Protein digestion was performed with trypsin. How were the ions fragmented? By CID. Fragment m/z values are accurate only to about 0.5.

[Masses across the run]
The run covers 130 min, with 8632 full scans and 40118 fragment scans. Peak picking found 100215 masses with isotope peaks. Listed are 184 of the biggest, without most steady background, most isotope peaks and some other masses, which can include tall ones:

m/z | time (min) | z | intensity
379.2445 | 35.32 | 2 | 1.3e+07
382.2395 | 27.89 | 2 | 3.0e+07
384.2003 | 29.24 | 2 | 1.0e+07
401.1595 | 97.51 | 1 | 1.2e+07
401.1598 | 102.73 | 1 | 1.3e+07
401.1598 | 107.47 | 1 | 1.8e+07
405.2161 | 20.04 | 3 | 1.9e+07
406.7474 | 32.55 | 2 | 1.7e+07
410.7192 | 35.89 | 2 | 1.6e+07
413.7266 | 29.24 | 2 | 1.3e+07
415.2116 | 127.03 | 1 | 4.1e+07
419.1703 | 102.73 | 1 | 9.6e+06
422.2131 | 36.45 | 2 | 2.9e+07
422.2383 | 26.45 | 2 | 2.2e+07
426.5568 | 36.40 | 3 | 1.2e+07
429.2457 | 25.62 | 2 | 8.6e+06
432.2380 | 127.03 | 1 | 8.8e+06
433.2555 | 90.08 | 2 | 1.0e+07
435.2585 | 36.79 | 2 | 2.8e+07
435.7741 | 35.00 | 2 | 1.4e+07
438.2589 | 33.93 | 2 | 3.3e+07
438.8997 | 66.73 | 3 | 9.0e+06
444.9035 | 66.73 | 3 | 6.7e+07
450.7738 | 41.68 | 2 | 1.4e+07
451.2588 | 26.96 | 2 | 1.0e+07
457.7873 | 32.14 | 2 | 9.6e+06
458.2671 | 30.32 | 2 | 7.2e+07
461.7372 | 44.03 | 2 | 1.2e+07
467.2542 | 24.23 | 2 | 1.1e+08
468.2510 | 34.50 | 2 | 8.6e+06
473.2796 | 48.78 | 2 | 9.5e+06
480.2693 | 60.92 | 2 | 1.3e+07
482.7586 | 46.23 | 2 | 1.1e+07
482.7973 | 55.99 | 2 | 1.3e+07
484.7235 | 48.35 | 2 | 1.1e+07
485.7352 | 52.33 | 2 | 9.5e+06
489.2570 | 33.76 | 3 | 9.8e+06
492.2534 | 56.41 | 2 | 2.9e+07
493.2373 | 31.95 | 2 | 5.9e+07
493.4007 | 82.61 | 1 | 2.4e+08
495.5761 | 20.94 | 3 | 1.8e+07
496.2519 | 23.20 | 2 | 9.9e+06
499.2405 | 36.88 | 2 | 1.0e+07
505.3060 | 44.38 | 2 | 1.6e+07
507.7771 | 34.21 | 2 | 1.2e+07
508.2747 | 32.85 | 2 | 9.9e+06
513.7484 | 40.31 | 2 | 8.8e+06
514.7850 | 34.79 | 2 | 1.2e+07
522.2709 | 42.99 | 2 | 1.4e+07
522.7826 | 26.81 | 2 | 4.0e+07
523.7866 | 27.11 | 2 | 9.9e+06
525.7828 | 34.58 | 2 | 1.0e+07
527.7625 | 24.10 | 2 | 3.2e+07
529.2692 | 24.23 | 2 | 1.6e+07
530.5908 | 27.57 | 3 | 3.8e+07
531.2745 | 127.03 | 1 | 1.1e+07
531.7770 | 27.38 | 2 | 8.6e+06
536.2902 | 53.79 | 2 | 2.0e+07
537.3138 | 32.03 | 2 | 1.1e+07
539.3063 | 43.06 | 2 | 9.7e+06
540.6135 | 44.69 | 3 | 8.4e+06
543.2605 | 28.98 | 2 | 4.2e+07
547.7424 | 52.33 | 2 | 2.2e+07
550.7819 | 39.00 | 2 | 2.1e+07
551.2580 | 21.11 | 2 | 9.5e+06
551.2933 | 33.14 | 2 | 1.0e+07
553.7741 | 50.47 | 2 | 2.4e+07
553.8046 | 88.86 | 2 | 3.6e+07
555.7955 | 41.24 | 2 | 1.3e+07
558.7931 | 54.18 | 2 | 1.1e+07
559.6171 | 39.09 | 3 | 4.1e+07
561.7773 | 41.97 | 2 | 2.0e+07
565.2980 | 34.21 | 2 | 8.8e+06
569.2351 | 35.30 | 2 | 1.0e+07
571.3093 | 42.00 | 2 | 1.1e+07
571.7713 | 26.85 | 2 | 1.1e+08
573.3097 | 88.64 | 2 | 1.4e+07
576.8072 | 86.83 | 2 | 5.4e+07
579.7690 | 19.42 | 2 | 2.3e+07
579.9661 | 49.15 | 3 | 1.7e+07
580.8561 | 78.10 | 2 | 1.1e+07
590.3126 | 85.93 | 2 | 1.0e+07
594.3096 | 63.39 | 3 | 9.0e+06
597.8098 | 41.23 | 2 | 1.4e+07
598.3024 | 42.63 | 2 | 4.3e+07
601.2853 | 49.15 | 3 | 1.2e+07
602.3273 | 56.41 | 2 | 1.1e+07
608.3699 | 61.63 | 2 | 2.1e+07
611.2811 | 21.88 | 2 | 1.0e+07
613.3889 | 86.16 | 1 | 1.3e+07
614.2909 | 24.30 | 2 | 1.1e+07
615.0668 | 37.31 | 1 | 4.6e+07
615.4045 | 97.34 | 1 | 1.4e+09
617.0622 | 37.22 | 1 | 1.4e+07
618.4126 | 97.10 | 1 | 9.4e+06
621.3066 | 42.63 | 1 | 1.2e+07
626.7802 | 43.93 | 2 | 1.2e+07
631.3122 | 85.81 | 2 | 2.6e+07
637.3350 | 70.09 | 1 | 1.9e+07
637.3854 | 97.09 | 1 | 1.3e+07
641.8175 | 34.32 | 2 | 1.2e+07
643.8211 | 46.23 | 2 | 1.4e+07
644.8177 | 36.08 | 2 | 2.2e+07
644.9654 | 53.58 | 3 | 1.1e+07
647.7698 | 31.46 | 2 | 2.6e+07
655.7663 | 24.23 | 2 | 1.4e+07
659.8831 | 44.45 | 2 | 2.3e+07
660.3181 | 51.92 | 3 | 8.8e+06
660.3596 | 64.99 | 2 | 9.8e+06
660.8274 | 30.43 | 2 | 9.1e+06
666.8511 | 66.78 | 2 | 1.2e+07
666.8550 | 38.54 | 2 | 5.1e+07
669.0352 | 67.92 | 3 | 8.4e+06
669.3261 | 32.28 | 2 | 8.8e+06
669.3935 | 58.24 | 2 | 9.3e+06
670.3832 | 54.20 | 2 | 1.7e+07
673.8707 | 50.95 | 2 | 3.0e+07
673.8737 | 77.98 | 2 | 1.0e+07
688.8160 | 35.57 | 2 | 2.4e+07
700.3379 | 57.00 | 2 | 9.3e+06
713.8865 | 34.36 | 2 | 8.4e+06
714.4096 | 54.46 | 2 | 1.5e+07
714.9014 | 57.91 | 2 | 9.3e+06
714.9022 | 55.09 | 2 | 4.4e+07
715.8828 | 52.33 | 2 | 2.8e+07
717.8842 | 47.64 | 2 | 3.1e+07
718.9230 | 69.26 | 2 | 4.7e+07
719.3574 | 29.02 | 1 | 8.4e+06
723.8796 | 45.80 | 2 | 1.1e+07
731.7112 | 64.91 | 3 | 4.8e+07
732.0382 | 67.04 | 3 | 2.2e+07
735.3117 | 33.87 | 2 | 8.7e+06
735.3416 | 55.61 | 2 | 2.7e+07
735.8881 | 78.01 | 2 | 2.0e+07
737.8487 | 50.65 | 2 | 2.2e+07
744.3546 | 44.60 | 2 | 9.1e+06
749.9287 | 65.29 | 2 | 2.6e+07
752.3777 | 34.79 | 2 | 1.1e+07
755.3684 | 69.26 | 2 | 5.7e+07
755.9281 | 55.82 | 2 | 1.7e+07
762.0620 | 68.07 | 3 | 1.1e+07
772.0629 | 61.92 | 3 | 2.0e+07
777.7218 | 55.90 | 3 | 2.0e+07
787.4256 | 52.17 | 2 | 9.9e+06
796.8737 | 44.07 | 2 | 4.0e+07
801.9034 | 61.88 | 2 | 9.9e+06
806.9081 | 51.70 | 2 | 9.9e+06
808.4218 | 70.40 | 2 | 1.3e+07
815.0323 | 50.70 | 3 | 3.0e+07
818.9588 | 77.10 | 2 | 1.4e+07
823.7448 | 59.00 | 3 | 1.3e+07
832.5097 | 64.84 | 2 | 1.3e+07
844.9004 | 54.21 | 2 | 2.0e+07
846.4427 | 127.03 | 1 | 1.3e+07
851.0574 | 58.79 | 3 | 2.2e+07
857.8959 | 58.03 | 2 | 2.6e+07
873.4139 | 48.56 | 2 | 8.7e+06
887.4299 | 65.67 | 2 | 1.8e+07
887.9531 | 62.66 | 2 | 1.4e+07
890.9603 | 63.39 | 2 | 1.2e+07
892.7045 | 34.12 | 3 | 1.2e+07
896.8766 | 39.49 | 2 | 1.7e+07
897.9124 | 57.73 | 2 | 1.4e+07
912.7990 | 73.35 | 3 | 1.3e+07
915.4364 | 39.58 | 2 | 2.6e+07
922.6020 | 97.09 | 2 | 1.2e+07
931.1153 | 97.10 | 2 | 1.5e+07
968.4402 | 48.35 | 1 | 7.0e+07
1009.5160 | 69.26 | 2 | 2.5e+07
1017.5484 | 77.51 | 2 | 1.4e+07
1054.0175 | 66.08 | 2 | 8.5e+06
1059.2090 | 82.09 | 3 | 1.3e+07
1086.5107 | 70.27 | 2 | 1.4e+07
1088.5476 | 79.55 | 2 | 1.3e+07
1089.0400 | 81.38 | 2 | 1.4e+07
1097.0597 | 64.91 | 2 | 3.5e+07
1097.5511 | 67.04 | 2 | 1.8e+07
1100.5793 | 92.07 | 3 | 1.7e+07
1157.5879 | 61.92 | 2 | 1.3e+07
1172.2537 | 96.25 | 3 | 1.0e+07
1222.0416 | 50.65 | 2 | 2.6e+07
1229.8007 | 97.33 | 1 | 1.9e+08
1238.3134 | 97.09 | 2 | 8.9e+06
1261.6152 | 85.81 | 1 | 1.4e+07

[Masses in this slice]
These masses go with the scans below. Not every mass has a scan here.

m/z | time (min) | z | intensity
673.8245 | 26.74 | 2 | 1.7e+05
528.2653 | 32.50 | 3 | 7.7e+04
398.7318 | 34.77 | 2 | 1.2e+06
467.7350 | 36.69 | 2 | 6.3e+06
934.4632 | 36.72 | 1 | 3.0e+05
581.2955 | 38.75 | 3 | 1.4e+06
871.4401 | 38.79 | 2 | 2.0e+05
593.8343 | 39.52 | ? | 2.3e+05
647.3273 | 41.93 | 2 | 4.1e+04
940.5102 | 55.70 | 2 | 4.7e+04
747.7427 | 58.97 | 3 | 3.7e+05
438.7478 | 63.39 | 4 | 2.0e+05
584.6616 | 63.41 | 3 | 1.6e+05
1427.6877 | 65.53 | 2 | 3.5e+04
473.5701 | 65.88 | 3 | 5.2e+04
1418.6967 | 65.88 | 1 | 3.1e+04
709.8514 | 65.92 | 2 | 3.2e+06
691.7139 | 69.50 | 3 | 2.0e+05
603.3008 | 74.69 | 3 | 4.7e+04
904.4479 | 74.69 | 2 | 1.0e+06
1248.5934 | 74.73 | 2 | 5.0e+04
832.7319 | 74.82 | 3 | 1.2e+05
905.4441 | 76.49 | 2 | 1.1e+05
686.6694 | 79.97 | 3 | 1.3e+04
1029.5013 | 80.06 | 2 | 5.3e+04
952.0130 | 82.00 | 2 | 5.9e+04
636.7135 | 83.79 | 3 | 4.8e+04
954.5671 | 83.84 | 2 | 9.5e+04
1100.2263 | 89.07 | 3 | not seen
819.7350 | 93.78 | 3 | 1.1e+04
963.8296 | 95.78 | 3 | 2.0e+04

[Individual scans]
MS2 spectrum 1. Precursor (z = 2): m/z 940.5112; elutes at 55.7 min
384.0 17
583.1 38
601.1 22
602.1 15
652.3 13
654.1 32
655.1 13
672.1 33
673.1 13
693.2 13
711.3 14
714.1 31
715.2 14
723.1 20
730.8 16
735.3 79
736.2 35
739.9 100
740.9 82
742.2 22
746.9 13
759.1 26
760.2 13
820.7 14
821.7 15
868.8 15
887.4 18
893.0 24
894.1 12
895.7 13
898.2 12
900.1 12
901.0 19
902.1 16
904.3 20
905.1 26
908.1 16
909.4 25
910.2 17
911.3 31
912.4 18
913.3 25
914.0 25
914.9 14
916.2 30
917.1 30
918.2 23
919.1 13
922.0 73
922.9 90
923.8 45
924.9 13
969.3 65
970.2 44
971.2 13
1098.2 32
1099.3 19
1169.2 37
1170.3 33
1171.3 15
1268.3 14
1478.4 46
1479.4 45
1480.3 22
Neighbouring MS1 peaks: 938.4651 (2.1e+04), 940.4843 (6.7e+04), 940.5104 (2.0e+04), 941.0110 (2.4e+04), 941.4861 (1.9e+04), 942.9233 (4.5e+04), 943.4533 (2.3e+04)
Ranked matches:
1) SQSVPLVAEPEPVLTSAR [90%]
Annotated peaks:
384.0 → b4-H2O
693.2 → b7-H2O
711.3 → b7
739.9 → y14²⁺
911.3 → b9
912.4 → b9 M+1
969.3 → y9
970.2 → y9 M+1
1098.2 → y10
1099.3 → y10 M+1
1169.2 → y11
1170.3 → y11 M+1
1268.3 → y12
1478.4 → y14
1479.4 → y14 M+1

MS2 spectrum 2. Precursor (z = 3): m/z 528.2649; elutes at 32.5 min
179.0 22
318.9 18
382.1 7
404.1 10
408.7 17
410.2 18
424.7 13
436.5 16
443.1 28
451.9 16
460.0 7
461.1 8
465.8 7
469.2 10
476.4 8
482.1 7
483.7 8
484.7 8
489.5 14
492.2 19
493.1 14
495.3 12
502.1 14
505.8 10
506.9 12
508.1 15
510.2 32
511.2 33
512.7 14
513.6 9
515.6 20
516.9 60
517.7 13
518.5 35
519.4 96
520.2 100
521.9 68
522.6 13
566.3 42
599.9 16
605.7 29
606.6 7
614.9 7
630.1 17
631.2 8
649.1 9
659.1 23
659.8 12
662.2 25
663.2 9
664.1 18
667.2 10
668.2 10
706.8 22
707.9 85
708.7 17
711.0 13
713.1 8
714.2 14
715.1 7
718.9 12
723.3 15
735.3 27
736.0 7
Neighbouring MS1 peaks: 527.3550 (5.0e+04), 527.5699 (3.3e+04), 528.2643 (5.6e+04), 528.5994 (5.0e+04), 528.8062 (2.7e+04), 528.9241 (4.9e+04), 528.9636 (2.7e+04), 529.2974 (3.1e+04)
Ranked matches:
1) HQADVC[Carbamidomethyl]HAYQLLK [50%]
2) HQADVC[Carbamidomethyl]HAYQILK [50%]
Mass alone cannot separate the I and L versions.
Annotated peaks (first sequence):
424.7 → b7²⁺
516.9 → y8²⁺
522.6 → p-H2O³⁺
566.3 → y9²⁺
605.7 → b10²⁺
614.9 → y10-H2O²⁺
662.2 → b11²⁺
718.9 → b12²⁺
723.3 → y12²⁺
735.3 → y6

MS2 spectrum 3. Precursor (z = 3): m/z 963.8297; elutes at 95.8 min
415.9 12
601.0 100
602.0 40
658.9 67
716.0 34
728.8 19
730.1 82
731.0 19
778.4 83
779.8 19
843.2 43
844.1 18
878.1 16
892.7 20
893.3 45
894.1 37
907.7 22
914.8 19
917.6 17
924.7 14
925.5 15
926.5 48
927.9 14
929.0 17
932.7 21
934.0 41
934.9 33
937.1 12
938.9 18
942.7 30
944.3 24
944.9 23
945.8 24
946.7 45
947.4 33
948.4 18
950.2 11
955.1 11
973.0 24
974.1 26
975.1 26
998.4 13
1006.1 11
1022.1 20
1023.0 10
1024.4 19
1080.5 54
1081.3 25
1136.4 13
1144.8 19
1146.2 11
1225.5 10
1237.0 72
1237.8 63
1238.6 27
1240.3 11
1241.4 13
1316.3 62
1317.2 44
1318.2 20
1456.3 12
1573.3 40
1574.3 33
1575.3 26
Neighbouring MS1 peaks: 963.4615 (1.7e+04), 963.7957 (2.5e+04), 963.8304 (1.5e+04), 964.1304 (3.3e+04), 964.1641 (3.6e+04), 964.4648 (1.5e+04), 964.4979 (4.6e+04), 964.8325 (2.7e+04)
Ranked matches:
1) NLGTTPFEIPGLFSVPASSMLEPTLDR [90%]
Annotated peaks:
601.0 → y5
602.0 → y5 M+1
658.9 → y12²⁺
728.8 → b14-H2O²⁺
730.1 → y6
778.4 → b15-H2O²⁺
843.2 → y7
844.1 → y7 M+1
914.8 → b18²⁺
974.1 → y8
1024.4 → b20²⁺
1080.5 → b21²⁺
1240.3 → b12
1316.3 → y12
1317.2 → y12 M+1

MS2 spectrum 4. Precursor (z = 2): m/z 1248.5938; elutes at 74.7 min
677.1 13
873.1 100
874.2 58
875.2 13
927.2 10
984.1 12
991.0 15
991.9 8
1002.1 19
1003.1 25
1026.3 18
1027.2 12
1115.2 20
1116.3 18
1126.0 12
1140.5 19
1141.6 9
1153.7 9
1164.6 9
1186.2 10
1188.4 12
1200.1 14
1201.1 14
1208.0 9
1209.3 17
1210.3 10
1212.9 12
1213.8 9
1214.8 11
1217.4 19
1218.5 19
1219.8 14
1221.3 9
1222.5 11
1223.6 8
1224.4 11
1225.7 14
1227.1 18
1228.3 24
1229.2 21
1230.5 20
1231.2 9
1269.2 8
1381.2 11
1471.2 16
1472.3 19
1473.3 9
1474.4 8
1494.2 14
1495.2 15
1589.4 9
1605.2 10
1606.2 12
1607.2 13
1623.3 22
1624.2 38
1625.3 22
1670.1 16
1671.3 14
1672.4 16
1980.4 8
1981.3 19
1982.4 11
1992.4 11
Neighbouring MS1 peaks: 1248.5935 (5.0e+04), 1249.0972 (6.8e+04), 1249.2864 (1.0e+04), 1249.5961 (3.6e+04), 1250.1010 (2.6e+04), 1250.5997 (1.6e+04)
Ranked matches:
1) SEGGNAPNVAQGWLLEPVGDGDWK [90%]
Annotated peaks:
677.1 → y6
873.1 → y8
874.2 → y8 M+1
984.1 → y9-H2O
991.0 → y18²⁺
1002.1 → y9
1026.3 → y19²⁺
1115.2 → y10
1116.3 → y10 M+1
1140.5 → y22²⁺
1228.3 → y11
1229.2 → y11 M+1
1471.2 → y13
1623.3 → b16

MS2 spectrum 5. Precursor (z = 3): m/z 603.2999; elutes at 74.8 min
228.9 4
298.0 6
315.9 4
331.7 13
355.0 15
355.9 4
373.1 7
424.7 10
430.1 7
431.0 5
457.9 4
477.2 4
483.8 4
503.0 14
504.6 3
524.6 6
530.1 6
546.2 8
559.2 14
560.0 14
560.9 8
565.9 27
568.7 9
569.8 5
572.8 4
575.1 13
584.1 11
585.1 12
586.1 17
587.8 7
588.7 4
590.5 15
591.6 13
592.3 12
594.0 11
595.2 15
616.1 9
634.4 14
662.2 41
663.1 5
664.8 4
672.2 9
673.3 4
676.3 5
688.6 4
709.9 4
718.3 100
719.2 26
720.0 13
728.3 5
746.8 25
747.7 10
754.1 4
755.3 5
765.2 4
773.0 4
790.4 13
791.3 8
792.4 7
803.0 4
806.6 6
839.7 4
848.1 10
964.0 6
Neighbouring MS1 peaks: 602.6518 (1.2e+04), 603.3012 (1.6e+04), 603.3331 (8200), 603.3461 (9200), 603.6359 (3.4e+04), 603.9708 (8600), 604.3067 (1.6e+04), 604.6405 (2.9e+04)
Ranked matches:
1) [Acetyl]-ADSGPAAPNAELLEWPK [99%]
Annotated peaks:
355.0 → b4-H2O or b8²⁺
373.1 → b4
559.2 → y4
568.7 → b12²⁺
634.4 → y11²⁺
672.2 → y5
673.3 → y5 M+1
718.3 → y13²⁺
746.8 → y14²⁺
790.4 → y15²⁺
848.1 → y16²⁺

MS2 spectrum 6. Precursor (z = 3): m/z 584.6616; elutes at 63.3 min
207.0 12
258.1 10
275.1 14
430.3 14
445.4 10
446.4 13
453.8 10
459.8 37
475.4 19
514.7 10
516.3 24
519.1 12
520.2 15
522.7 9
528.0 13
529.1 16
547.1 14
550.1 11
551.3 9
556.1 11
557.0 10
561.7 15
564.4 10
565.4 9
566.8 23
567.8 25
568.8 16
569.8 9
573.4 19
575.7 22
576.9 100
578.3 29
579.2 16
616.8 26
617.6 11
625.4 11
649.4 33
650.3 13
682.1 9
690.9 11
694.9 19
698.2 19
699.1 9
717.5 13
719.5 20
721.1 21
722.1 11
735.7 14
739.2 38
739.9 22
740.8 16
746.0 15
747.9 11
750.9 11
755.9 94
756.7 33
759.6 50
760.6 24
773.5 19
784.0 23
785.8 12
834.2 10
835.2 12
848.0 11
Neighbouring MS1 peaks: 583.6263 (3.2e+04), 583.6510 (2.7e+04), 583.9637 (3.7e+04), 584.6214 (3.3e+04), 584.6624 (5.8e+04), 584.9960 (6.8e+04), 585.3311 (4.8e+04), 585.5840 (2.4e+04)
Ranked matches:
1) LKDVPDHLLAFLDQK [99%]
Annotated peaks:
275.1 → y2
459.8 → b8²⁺
516.3 → b9²⁺
625.4 → b11²⁺
682.1 → b12²⁺
739.2 → b13²⁺
755.9 → y13²⁺

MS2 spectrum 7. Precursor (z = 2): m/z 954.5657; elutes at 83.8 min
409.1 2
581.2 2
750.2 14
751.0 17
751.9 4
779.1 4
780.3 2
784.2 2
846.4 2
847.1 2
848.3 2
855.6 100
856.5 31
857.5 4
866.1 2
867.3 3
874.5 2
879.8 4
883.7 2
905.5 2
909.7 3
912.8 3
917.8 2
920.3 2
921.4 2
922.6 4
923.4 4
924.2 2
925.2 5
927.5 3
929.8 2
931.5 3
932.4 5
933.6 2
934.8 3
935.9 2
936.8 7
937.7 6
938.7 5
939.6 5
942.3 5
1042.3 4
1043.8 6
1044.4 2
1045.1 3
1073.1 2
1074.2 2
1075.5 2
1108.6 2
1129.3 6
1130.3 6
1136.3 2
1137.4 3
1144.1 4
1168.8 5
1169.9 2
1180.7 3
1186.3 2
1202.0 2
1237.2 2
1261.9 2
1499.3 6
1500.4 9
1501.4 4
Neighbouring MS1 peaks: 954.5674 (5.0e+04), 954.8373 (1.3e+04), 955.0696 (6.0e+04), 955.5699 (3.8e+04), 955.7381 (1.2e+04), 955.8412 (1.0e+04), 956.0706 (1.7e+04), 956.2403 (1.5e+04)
Ranked matches:
1) VVPLPSSVSPIIAASVMLK [85%]
Annotated peaks:
750.2 → y15²⁺
751.0 → a8
779.1 → b8
780.3 → b8 M+1
848.3 → b9-H2O
855.6 → y17²⁺
927.5 → y9-H2O
1042.3 → y10
1129.3 → y11

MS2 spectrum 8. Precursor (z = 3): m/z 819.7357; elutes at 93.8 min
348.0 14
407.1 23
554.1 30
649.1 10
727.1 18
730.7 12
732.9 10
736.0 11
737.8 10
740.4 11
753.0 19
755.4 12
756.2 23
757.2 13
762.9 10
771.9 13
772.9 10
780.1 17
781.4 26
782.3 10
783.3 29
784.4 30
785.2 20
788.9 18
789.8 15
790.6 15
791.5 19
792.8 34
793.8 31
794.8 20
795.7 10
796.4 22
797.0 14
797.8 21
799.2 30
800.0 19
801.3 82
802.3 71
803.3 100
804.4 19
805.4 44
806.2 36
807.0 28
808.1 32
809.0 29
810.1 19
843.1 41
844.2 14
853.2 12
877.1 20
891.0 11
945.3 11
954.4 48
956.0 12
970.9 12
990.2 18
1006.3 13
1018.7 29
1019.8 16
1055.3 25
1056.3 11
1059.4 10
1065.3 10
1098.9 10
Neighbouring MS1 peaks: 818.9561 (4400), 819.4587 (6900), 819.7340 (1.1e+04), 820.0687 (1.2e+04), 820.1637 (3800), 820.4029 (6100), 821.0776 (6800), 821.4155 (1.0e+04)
Ranked matches:
1) AVFQAYIEAAEIM[Oxidation]LEEDVASNK [90%]
Annotated peaks:
348.0 → y3
732.9 → y13²⁺
784.4 → b14²⁺
970.9 → y17²⁺ or b17²⁺
1098.9 → b20²⁺

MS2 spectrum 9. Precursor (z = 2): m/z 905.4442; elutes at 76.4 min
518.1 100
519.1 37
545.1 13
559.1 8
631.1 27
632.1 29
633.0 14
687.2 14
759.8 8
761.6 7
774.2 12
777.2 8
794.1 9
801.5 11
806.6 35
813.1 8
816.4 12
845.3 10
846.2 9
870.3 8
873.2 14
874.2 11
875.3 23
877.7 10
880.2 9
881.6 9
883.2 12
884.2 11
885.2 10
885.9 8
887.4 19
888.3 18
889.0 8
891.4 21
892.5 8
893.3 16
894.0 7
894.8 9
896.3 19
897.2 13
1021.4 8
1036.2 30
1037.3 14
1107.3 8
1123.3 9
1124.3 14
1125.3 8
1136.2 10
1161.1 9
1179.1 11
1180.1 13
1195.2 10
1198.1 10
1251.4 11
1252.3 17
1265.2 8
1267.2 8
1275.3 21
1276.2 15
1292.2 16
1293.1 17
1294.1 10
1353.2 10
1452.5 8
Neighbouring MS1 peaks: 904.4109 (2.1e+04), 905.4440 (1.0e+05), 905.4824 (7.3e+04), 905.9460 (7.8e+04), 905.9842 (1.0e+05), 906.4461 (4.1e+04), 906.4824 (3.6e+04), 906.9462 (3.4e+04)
Ranked matches:
1) AWGETEDLNYLPVFR [99%]
Annotated peaks:
518.1 → y4
519.1 → y4 M+1
545.1 → b5
631.1 → y5
777.2 → y6-NH3
794.1 → y6
870.3 → y14²⁺
896.3 → p-H2O²⁺
1021.4 → y8
1179.1 → b10
1275.3 → b11-NH3
1276.2 → b11-NH3 M+1
1292.2 → b11

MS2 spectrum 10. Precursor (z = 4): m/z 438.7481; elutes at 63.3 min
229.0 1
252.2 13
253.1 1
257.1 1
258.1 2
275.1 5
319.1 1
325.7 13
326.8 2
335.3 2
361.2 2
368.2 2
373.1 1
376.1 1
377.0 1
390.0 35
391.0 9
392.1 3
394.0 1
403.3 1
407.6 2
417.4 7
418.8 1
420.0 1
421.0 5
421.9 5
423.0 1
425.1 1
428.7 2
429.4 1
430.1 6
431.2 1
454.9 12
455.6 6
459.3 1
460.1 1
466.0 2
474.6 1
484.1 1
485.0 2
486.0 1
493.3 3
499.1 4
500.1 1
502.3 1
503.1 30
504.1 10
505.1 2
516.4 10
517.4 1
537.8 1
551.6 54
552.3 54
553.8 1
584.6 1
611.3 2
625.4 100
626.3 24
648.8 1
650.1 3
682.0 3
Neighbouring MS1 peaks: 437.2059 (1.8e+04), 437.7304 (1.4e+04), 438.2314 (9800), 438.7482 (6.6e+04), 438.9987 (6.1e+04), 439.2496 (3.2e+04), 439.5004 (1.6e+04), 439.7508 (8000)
Same neutral mass as scan 6, at another charge and at about the same time. Recurring here: that scan's b9²⁺, b11²⁺, b12²⁺ and y2.
Ranked matches:
1) LKDVPDHLLAFLDQK [99%]
Annotated peaks:
252.2 → y4²⁺
258.1 → y2-NH3
275.1 → y2
325.7 → y5²⁺ or b6-H2O²⁺
390.0 → y3
391.0 → y3 M+1
454.9 → b12³⁺
503.1 → y4
504.1 → y4 M+1
516.4 → b9²⁺
551.6 → b10²⁺
625.4 → b11²⁺
682.0 → b12²⁺

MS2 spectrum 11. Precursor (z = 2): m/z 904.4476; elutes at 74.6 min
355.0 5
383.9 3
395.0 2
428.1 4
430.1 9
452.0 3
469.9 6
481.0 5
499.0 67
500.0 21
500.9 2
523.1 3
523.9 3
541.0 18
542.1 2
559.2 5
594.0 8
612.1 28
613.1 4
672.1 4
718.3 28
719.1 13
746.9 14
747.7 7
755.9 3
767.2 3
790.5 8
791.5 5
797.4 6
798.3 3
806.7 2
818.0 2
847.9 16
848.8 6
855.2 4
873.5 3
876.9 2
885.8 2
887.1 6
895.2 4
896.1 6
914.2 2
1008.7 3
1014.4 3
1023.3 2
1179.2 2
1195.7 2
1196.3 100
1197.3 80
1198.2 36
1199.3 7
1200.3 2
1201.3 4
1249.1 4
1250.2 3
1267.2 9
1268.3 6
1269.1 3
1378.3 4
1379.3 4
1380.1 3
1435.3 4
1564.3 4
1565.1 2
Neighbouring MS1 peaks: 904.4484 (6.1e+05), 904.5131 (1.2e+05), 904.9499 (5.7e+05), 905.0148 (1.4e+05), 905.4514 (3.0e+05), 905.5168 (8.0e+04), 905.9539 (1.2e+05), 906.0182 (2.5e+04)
Same neutral mass as scan 5, in a different charge state and at about the same time. The peaks in common include scan 5's y4, y5, y13²⁺, y14²⁺, y15²⁺ and y16²⁺.
Ranked matches:
1) [Acetyl]-ADSGPAAPNAELLEWPK [99%]
Annotated peaks:
355.0 → b4-H2O
430.1 → y3
452.0 → b5-H2O
469.9 → b5
523.1 → b6-H2O
541.0 → b6
559.2 → y4
594.0 → b7-H2O
612.1 → b7
613.1 → b7 M+1
672.1 → y5
718.3 → y13²⁺
746.9 → y14²⁺
767.2 → y6-H2O
790.5 → y15²⁺
847.9 → y16²⁺
895.2 → p-H2O²⁺
914.2 → y7
1023.3 → b11
1196.3 → y10
1197.3 → y10 M+1
1267.2 → y11
1268.3 → y11 M+1
1378.3 → b14
1564.3 → b15

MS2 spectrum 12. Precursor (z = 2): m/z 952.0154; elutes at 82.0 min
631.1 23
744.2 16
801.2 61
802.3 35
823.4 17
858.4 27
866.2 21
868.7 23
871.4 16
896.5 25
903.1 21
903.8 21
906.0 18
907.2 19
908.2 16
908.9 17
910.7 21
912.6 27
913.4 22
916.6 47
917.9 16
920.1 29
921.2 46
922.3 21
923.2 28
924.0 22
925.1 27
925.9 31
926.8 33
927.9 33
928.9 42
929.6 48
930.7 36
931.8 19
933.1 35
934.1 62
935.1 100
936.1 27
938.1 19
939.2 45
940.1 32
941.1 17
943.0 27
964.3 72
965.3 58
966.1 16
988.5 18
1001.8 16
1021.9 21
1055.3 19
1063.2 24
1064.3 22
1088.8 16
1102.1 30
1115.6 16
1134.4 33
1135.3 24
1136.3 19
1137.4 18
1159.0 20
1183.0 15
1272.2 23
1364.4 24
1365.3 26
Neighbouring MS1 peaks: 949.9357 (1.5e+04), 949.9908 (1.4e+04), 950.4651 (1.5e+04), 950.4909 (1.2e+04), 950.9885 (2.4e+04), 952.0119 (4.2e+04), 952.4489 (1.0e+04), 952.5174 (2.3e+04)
Ranked matches:
1) APELQTEAVYGLTEILR [99%]
Annotated peaks:
631.1 → y5
744.2 → y6
801.2 → y7
802.3 → y7 M+1
921.2 → b9-H2O
939.2 → b9
940.1 → b9 M+1
943.0 → p-H2O²⁺
964.3 → y8
1134.4 → y10
1135.3 → y10 M+1
1364.4 → y12

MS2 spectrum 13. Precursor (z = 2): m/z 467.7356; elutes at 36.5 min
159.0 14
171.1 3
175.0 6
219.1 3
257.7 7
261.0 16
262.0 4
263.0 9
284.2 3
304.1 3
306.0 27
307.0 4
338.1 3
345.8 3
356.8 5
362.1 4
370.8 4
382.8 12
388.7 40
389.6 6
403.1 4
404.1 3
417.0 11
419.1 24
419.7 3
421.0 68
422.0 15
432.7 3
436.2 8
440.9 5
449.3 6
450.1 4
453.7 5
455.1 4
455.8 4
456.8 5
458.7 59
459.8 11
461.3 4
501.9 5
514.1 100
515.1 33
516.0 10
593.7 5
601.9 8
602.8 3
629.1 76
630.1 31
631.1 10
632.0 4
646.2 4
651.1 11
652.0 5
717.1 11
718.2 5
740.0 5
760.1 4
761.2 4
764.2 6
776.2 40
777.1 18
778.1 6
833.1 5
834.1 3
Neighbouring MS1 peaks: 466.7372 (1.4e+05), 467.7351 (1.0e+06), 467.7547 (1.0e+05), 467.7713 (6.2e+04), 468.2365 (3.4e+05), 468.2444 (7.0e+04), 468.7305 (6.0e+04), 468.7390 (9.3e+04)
Ranked matches:
1) TGFDPIER [99%]
Annotated peaks:
159.0 → b2
175.0 → y1
304.1 → y2
306.0 → b3
388.7 → y6²⁺
417.0 → y3 or y7²⁺
421.0 → b4
422.0 → b4 M+1
458.7 → p-H2O²⁺
514.1 → y4
515.1 → y4 M+1
629.1 → y5
630.1 → y5 M+1
776.2 → y6
777.1 → y6 M+1

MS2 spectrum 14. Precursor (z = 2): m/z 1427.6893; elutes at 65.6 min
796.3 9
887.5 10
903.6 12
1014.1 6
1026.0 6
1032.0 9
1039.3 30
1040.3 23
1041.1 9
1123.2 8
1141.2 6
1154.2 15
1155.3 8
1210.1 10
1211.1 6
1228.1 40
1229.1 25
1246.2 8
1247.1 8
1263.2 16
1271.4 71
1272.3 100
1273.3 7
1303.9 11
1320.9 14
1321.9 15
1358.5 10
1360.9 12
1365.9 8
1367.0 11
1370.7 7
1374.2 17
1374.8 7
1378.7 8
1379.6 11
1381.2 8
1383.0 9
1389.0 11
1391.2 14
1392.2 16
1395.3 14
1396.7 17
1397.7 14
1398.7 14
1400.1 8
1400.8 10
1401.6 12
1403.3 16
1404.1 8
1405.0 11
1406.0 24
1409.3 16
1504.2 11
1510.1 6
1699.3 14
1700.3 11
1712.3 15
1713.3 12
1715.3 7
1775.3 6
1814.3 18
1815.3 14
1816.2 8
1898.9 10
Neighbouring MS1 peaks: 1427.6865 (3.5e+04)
Ranked matches:
1) VLVPGSESGESVSDENLDPDQILNDPK via the M+1 peak [50%]
Annotated peaks:
1039.3 → y9
1040.3 → y9 M+1
1123.2 → b12-H2O
1141.2 → b12
1154.2 → y10
1155.3 → y10 M+1
1228.1 → b13
1229.1 → b13 M+1
1271.4 → y24²⁺
1320.9 → y25²⁺
1699.3 → b17
1700.3 → b17 M+1

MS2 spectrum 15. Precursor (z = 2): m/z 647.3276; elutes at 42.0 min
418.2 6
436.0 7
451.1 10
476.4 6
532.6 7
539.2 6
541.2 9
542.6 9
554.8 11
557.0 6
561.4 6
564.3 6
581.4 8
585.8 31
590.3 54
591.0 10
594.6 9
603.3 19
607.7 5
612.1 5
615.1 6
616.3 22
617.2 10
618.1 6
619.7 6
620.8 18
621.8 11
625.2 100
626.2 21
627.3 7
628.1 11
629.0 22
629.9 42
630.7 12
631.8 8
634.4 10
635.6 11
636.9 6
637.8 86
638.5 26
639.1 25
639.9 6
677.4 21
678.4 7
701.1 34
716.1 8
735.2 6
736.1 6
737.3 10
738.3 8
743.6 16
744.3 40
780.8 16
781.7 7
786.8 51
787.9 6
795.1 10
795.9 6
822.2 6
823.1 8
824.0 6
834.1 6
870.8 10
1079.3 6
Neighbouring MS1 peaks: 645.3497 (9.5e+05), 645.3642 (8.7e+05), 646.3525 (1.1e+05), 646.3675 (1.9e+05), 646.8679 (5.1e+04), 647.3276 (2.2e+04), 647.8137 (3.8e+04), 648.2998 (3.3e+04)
Ranked matches: no peptide assigned

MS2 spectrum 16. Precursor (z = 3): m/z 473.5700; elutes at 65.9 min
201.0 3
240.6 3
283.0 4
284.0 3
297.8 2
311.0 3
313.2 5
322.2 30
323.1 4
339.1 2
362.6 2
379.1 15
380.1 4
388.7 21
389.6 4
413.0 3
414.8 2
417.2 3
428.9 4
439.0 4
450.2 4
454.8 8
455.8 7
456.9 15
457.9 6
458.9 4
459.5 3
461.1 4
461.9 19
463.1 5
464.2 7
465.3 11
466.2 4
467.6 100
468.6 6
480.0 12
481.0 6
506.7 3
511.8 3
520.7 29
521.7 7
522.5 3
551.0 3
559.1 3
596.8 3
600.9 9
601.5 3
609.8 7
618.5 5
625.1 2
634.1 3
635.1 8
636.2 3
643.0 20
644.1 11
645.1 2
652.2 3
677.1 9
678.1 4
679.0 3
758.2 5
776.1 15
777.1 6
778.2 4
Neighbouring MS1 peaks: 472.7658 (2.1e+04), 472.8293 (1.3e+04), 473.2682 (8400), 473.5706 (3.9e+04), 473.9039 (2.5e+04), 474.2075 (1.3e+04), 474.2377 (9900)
Ranked matches:
1) VTVDDFVYTGFR [99%]
Annotated peaks:
201.0 → b2
322.2 → y2 or y5²⁺
379.1 → y3
380.1 → y3 M+1
388.7 → b7²⁺
467.6 → p-H2O³⁺
480.0 → y4
520.7 → b9²⁺
600.9 → y10-H2O²⁺
643.0 → y5
644.1 → y5 M+1
677.1 → b6
678.1 → b6 M+1
776.1 → b7
777.1 → b7 M+1

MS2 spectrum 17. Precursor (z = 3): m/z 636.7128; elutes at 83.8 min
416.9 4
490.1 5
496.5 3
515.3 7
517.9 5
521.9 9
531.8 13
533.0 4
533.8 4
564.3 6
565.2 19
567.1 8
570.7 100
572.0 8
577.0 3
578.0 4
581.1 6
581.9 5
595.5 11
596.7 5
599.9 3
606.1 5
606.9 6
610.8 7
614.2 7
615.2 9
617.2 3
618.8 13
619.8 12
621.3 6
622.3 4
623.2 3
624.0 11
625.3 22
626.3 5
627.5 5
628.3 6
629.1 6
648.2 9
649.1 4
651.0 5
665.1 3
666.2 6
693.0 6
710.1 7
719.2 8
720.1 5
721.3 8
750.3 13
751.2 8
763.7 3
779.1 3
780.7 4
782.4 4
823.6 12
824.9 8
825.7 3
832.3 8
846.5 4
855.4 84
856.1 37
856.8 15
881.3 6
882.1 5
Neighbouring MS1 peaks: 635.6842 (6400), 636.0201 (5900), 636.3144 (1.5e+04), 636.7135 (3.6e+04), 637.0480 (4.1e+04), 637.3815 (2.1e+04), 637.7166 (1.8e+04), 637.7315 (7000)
Ranked matches:
1) VVPLPSSVSPIIAASVMLK [99%]
Annotated peaks:
490.1 → y4
521.9 → y10²⁺
565.2 → y11²⁺ or a6
595.5 → b12²⁺
615.2 → y12²⁺
648.2 → y6
649.1 → y6 M+1
719.2 → y7
750.3 → y15²⁺ or b16-H2O²⁺
824.9 → b17²⁺
832.3 → y8
855.4 → y17²⁺

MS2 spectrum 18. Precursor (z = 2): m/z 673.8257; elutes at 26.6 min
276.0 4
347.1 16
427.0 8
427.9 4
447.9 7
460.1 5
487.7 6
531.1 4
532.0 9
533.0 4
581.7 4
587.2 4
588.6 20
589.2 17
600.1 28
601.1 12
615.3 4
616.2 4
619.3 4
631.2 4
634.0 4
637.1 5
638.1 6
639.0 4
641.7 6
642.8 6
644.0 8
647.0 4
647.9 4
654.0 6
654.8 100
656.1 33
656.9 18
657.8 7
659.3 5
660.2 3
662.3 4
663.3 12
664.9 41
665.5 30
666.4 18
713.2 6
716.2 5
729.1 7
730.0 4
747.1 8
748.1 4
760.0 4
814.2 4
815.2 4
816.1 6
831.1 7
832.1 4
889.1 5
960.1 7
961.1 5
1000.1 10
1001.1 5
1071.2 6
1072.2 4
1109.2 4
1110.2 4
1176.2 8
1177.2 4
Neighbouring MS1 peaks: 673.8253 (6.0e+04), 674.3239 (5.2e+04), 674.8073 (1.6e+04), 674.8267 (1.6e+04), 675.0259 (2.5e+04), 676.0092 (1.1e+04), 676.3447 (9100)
Ranked matches:
1) AVSEEDGQALAEK [99%]
Annotated peaks:
276.0 → y2
347.1 → y3
460.1 → y4
531.1 → y5
588.6 → y11²⁺
631.2 → b6
659.3 → y6
664.9 → p-H2O²⁺
665.5 → p-NH3²⁺
716.2 → y7
814.2 → y8-NH3
816.1 → b8
831.1 → y8
832.1 → y8 M+1
960.1 → y9
961.1 → y9 M+1
1000.1 → b10
1001.1 → b10 M+1
1176.2 → y11
1177.2 → y11 M+1

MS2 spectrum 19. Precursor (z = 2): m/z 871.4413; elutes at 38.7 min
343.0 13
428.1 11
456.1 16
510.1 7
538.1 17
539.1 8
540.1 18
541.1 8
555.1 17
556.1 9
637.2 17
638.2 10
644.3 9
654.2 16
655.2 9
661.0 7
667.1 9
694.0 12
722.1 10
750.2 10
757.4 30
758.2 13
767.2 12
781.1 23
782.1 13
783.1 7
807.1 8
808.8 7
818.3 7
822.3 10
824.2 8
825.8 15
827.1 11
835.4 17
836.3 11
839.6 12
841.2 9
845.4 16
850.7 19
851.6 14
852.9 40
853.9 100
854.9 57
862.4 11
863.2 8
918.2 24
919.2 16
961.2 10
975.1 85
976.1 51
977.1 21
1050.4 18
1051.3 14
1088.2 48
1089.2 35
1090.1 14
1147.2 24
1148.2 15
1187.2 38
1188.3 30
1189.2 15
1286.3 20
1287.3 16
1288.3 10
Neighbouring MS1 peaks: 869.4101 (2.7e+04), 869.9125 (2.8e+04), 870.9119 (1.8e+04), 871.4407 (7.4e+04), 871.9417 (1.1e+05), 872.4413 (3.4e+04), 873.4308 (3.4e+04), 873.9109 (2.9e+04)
Ranked matches:
1) VENIVVIGHSC[Carbamidomethyl]C[Carbamidomethyl]GGIK [99%]
Annotated peaks:
343.0 → b3
428.1 → a4
456.1 → b4
538.1 → b5-NH3
539.1 → b5-NH3 M+1
555.1 → b5
556.1 → b5 M+1
637.2 → b6-NH3
654.2 → b6
655.2 → b6 M+1
694.0 → y6
750.2 → b7-NH3
757.4 → y14²⁺
767.2 → b7
781.1 → y7
782.1 → y7 M+1
807.1 → b8-NH3
824.2 → b8
862.4 → p-H2O²⁺
918.2 → y8
919.2 → y8 M+1
961.2 → b9
975.1 → y9
976.1 → y9 M+1
1088.2 → y10
1089.2 → y10 M+1
1187.2 → y11
1188.3 → y11 M+1
1286.3 → y12
1287.3 → y12 M+1

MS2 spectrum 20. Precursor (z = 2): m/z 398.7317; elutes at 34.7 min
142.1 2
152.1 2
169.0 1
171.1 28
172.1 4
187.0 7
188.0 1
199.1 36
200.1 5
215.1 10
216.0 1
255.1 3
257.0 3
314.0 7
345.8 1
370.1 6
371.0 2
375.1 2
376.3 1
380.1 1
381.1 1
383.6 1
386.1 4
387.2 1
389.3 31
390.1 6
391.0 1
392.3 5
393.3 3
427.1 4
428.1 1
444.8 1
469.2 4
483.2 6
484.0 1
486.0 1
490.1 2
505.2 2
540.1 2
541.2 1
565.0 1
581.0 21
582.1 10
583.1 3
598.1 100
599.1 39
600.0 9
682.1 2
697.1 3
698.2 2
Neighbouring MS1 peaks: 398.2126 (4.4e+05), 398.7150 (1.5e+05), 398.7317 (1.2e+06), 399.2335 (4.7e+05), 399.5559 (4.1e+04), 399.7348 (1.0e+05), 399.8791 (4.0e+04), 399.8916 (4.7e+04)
Ranked matches:
1) VVDLITH [95%]
Annotated peaks:
171.1 → a2
199.1 → b2
257.0 → y2
314.0 → b3
370.1 → y3
371.0 → y3 M+1
389.3 → p-H2O²⁺
427.1 → b4
428.1 → b4 M+1
483.2 → y4
540.1 → b5
598.1 → y5
599.1 → y5 M+1
697.1 → y6

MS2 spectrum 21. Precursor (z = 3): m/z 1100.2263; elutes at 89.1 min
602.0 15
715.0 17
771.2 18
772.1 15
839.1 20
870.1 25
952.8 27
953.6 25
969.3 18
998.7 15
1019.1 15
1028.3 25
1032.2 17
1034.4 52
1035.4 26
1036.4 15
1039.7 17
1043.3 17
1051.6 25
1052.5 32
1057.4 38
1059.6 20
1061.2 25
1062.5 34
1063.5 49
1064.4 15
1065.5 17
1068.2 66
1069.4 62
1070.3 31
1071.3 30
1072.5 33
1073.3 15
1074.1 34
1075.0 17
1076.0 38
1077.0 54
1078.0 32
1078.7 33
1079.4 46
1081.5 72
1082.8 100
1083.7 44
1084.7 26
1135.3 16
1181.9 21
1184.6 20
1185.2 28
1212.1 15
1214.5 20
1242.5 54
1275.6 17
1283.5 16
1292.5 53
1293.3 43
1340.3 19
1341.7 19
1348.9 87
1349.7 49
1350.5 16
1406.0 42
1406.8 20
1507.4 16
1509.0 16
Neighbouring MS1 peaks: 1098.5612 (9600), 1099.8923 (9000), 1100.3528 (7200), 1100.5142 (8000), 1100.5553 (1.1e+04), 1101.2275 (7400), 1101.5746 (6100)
Ranked matches:
1) AGGVGM[Oxidation]ILTNTEAYGEELVADAHLVPAASLGQK [90%]
Annotated peaks:
771.2 → y8
1034.4 → y20²⁺
1061.2 → y21-H2O²⁺
1185.2 → y23²⁺
1242.5 → y24²⁺
1292.5 → y25²⁺
1348.9 → b27²⁺
1406.0 → y27²⁺

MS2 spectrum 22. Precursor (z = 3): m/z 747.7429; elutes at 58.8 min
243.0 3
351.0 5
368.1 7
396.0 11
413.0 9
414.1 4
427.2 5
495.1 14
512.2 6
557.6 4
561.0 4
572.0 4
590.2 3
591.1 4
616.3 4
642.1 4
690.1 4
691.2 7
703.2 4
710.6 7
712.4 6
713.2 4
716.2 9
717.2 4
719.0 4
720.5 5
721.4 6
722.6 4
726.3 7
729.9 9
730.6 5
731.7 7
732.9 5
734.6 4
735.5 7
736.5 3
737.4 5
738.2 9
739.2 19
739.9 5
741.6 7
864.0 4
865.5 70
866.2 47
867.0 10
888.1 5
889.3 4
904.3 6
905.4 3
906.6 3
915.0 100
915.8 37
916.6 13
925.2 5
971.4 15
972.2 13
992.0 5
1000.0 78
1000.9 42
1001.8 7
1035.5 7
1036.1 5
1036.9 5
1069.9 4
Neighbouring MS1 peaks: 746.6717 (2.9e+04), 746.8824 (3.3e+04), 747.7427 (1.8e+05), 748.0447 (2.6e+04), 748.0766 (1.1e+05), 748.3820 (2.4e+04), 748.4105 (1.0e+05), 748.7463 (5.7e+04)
Ranked matches:
1) NGAGLVPYELLKPTSEPGVTAK [90%]
Annotated peaks:
243.0 → b3
396.0 → b5-NH3
413.0 → b5
495.1 → b6-NH3
512.2 → b6
735.5 → y14²⁺
865.5 → y16²⁺
915.0 → y17²⁺
971.4 → y18²⁺
1000.0 → y19²⁺

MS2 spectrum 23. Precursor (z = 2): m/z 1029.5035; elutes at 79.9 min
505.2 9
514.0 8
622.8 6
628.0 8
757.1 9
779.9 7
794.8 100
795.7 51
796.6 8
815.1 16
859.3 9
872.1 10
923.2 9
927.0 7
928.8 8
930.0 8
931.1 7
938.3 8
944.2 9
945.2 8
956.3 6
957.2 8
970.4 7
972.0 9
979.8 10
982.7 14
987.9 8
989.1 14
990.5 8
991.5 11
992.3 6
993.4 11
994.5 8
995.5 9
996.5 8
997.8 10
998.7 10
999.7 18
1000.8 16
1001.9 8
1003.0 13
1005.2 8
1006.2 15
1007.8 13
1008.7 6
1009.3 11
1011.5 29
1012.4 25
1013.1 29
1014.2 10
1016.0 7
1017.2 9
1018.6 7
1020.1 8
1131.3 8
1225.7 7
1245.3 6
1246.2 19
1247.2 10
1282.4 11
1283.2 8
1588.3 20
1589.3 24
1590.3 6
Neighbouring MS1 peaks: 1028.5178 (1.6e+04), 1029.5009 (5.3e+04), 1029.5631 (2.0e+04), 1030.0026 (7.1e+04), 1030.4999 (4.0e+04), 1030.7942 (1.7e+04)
Ranked matches:
1) GIGIEPPFDIFDENPQNR [95%]
Annotated peaks:
514.0 → y4
628.0 → y5
757.1 → y6
794.8 → y13²⁺
859.3 → y14²⁺
872.1 → y7
944.2 → y16²⁺
1588.3 → y13
1589.3 → y13 M+1

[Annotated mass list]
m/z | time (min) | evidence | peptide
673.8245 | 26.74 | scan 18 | AVSEEDGQALAEK
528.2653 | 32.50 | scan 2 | HQADVC[Carbamidomethyl]HAYQLLK (I or L uncertain)
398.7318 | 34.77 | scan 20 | VVDLITH
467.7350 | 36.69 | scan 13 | TGFDPIER
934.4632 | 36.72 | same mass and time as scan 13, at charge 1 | TGFDPIER
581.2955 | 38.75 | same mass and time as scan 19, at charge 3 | VENIVVIGHSC[Carbamidomethyl]C[Carbamidomethyl]GGIK
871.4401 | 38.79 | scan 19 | VENIVVIGHSC[Carbamidomethyl]C[Carbamidomethyl]GGIK
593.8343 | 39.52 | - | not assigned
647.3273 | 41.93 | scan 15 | not assigned
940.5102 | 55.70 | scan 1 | SQSVPLVAEPEPVLTSAR
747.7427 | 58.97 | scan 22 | NGAGLVPYELLKPTSEPGVTAK
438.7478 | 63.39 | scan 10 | LKDVPDHLLAFLDQK
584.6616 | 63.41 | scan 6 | LKDVPDHLLAFLDQK
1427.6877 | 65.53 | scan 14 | VLVPGSESGESVSDENLDPDQILNDPK via the M+1 peak (only a guess)
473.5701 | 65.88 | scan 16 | VTVDDFVYTGFR
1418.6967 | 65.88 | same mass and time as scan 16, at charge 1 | VTVDDFVYTGFR
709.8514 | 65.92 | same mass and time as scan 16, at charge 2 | VTVDDFVYTGFR
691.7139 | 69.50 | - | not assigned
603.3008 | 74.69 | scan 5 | [Acetyl]-ADSGPAAPNAELLEWPK
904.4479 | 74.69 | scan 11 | [Acetyl]-ADSGPAAPNAELLEWPK
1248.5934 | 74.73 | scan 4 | SEGGNAPNVAQGWLLEPVGDGDWK
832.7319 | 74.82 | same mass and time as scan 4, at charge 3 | SEGGNAPNVAQGWLLEPVGDGDWK
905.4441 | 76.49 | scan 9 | AWGETEDLNYLPVFR
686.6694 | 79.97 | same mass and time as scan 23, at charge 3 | GIGIEPPFDIFDENPQNR
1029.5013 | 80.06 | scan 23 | GIGIEPPFDIFDENPQNR
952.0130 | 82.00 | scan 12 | APELQTEAVYGLTEILR
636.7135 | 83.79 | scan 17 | VVPLPSSVSPIIAASVMLK
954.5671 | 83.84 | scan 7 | VVPLPSSVSPIIAASVMLK
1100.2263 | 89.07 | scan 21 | AGGVGM[Oxidation]ILTNTEAYGEELVADAHLVPAASLGQK
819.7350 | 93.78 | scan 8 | AVFQAYIEAAEIM[Oxidation]LEEDVASNK
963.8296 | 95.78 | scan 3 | NLGTTPFEIPGLFSVPASSMLEPTLDR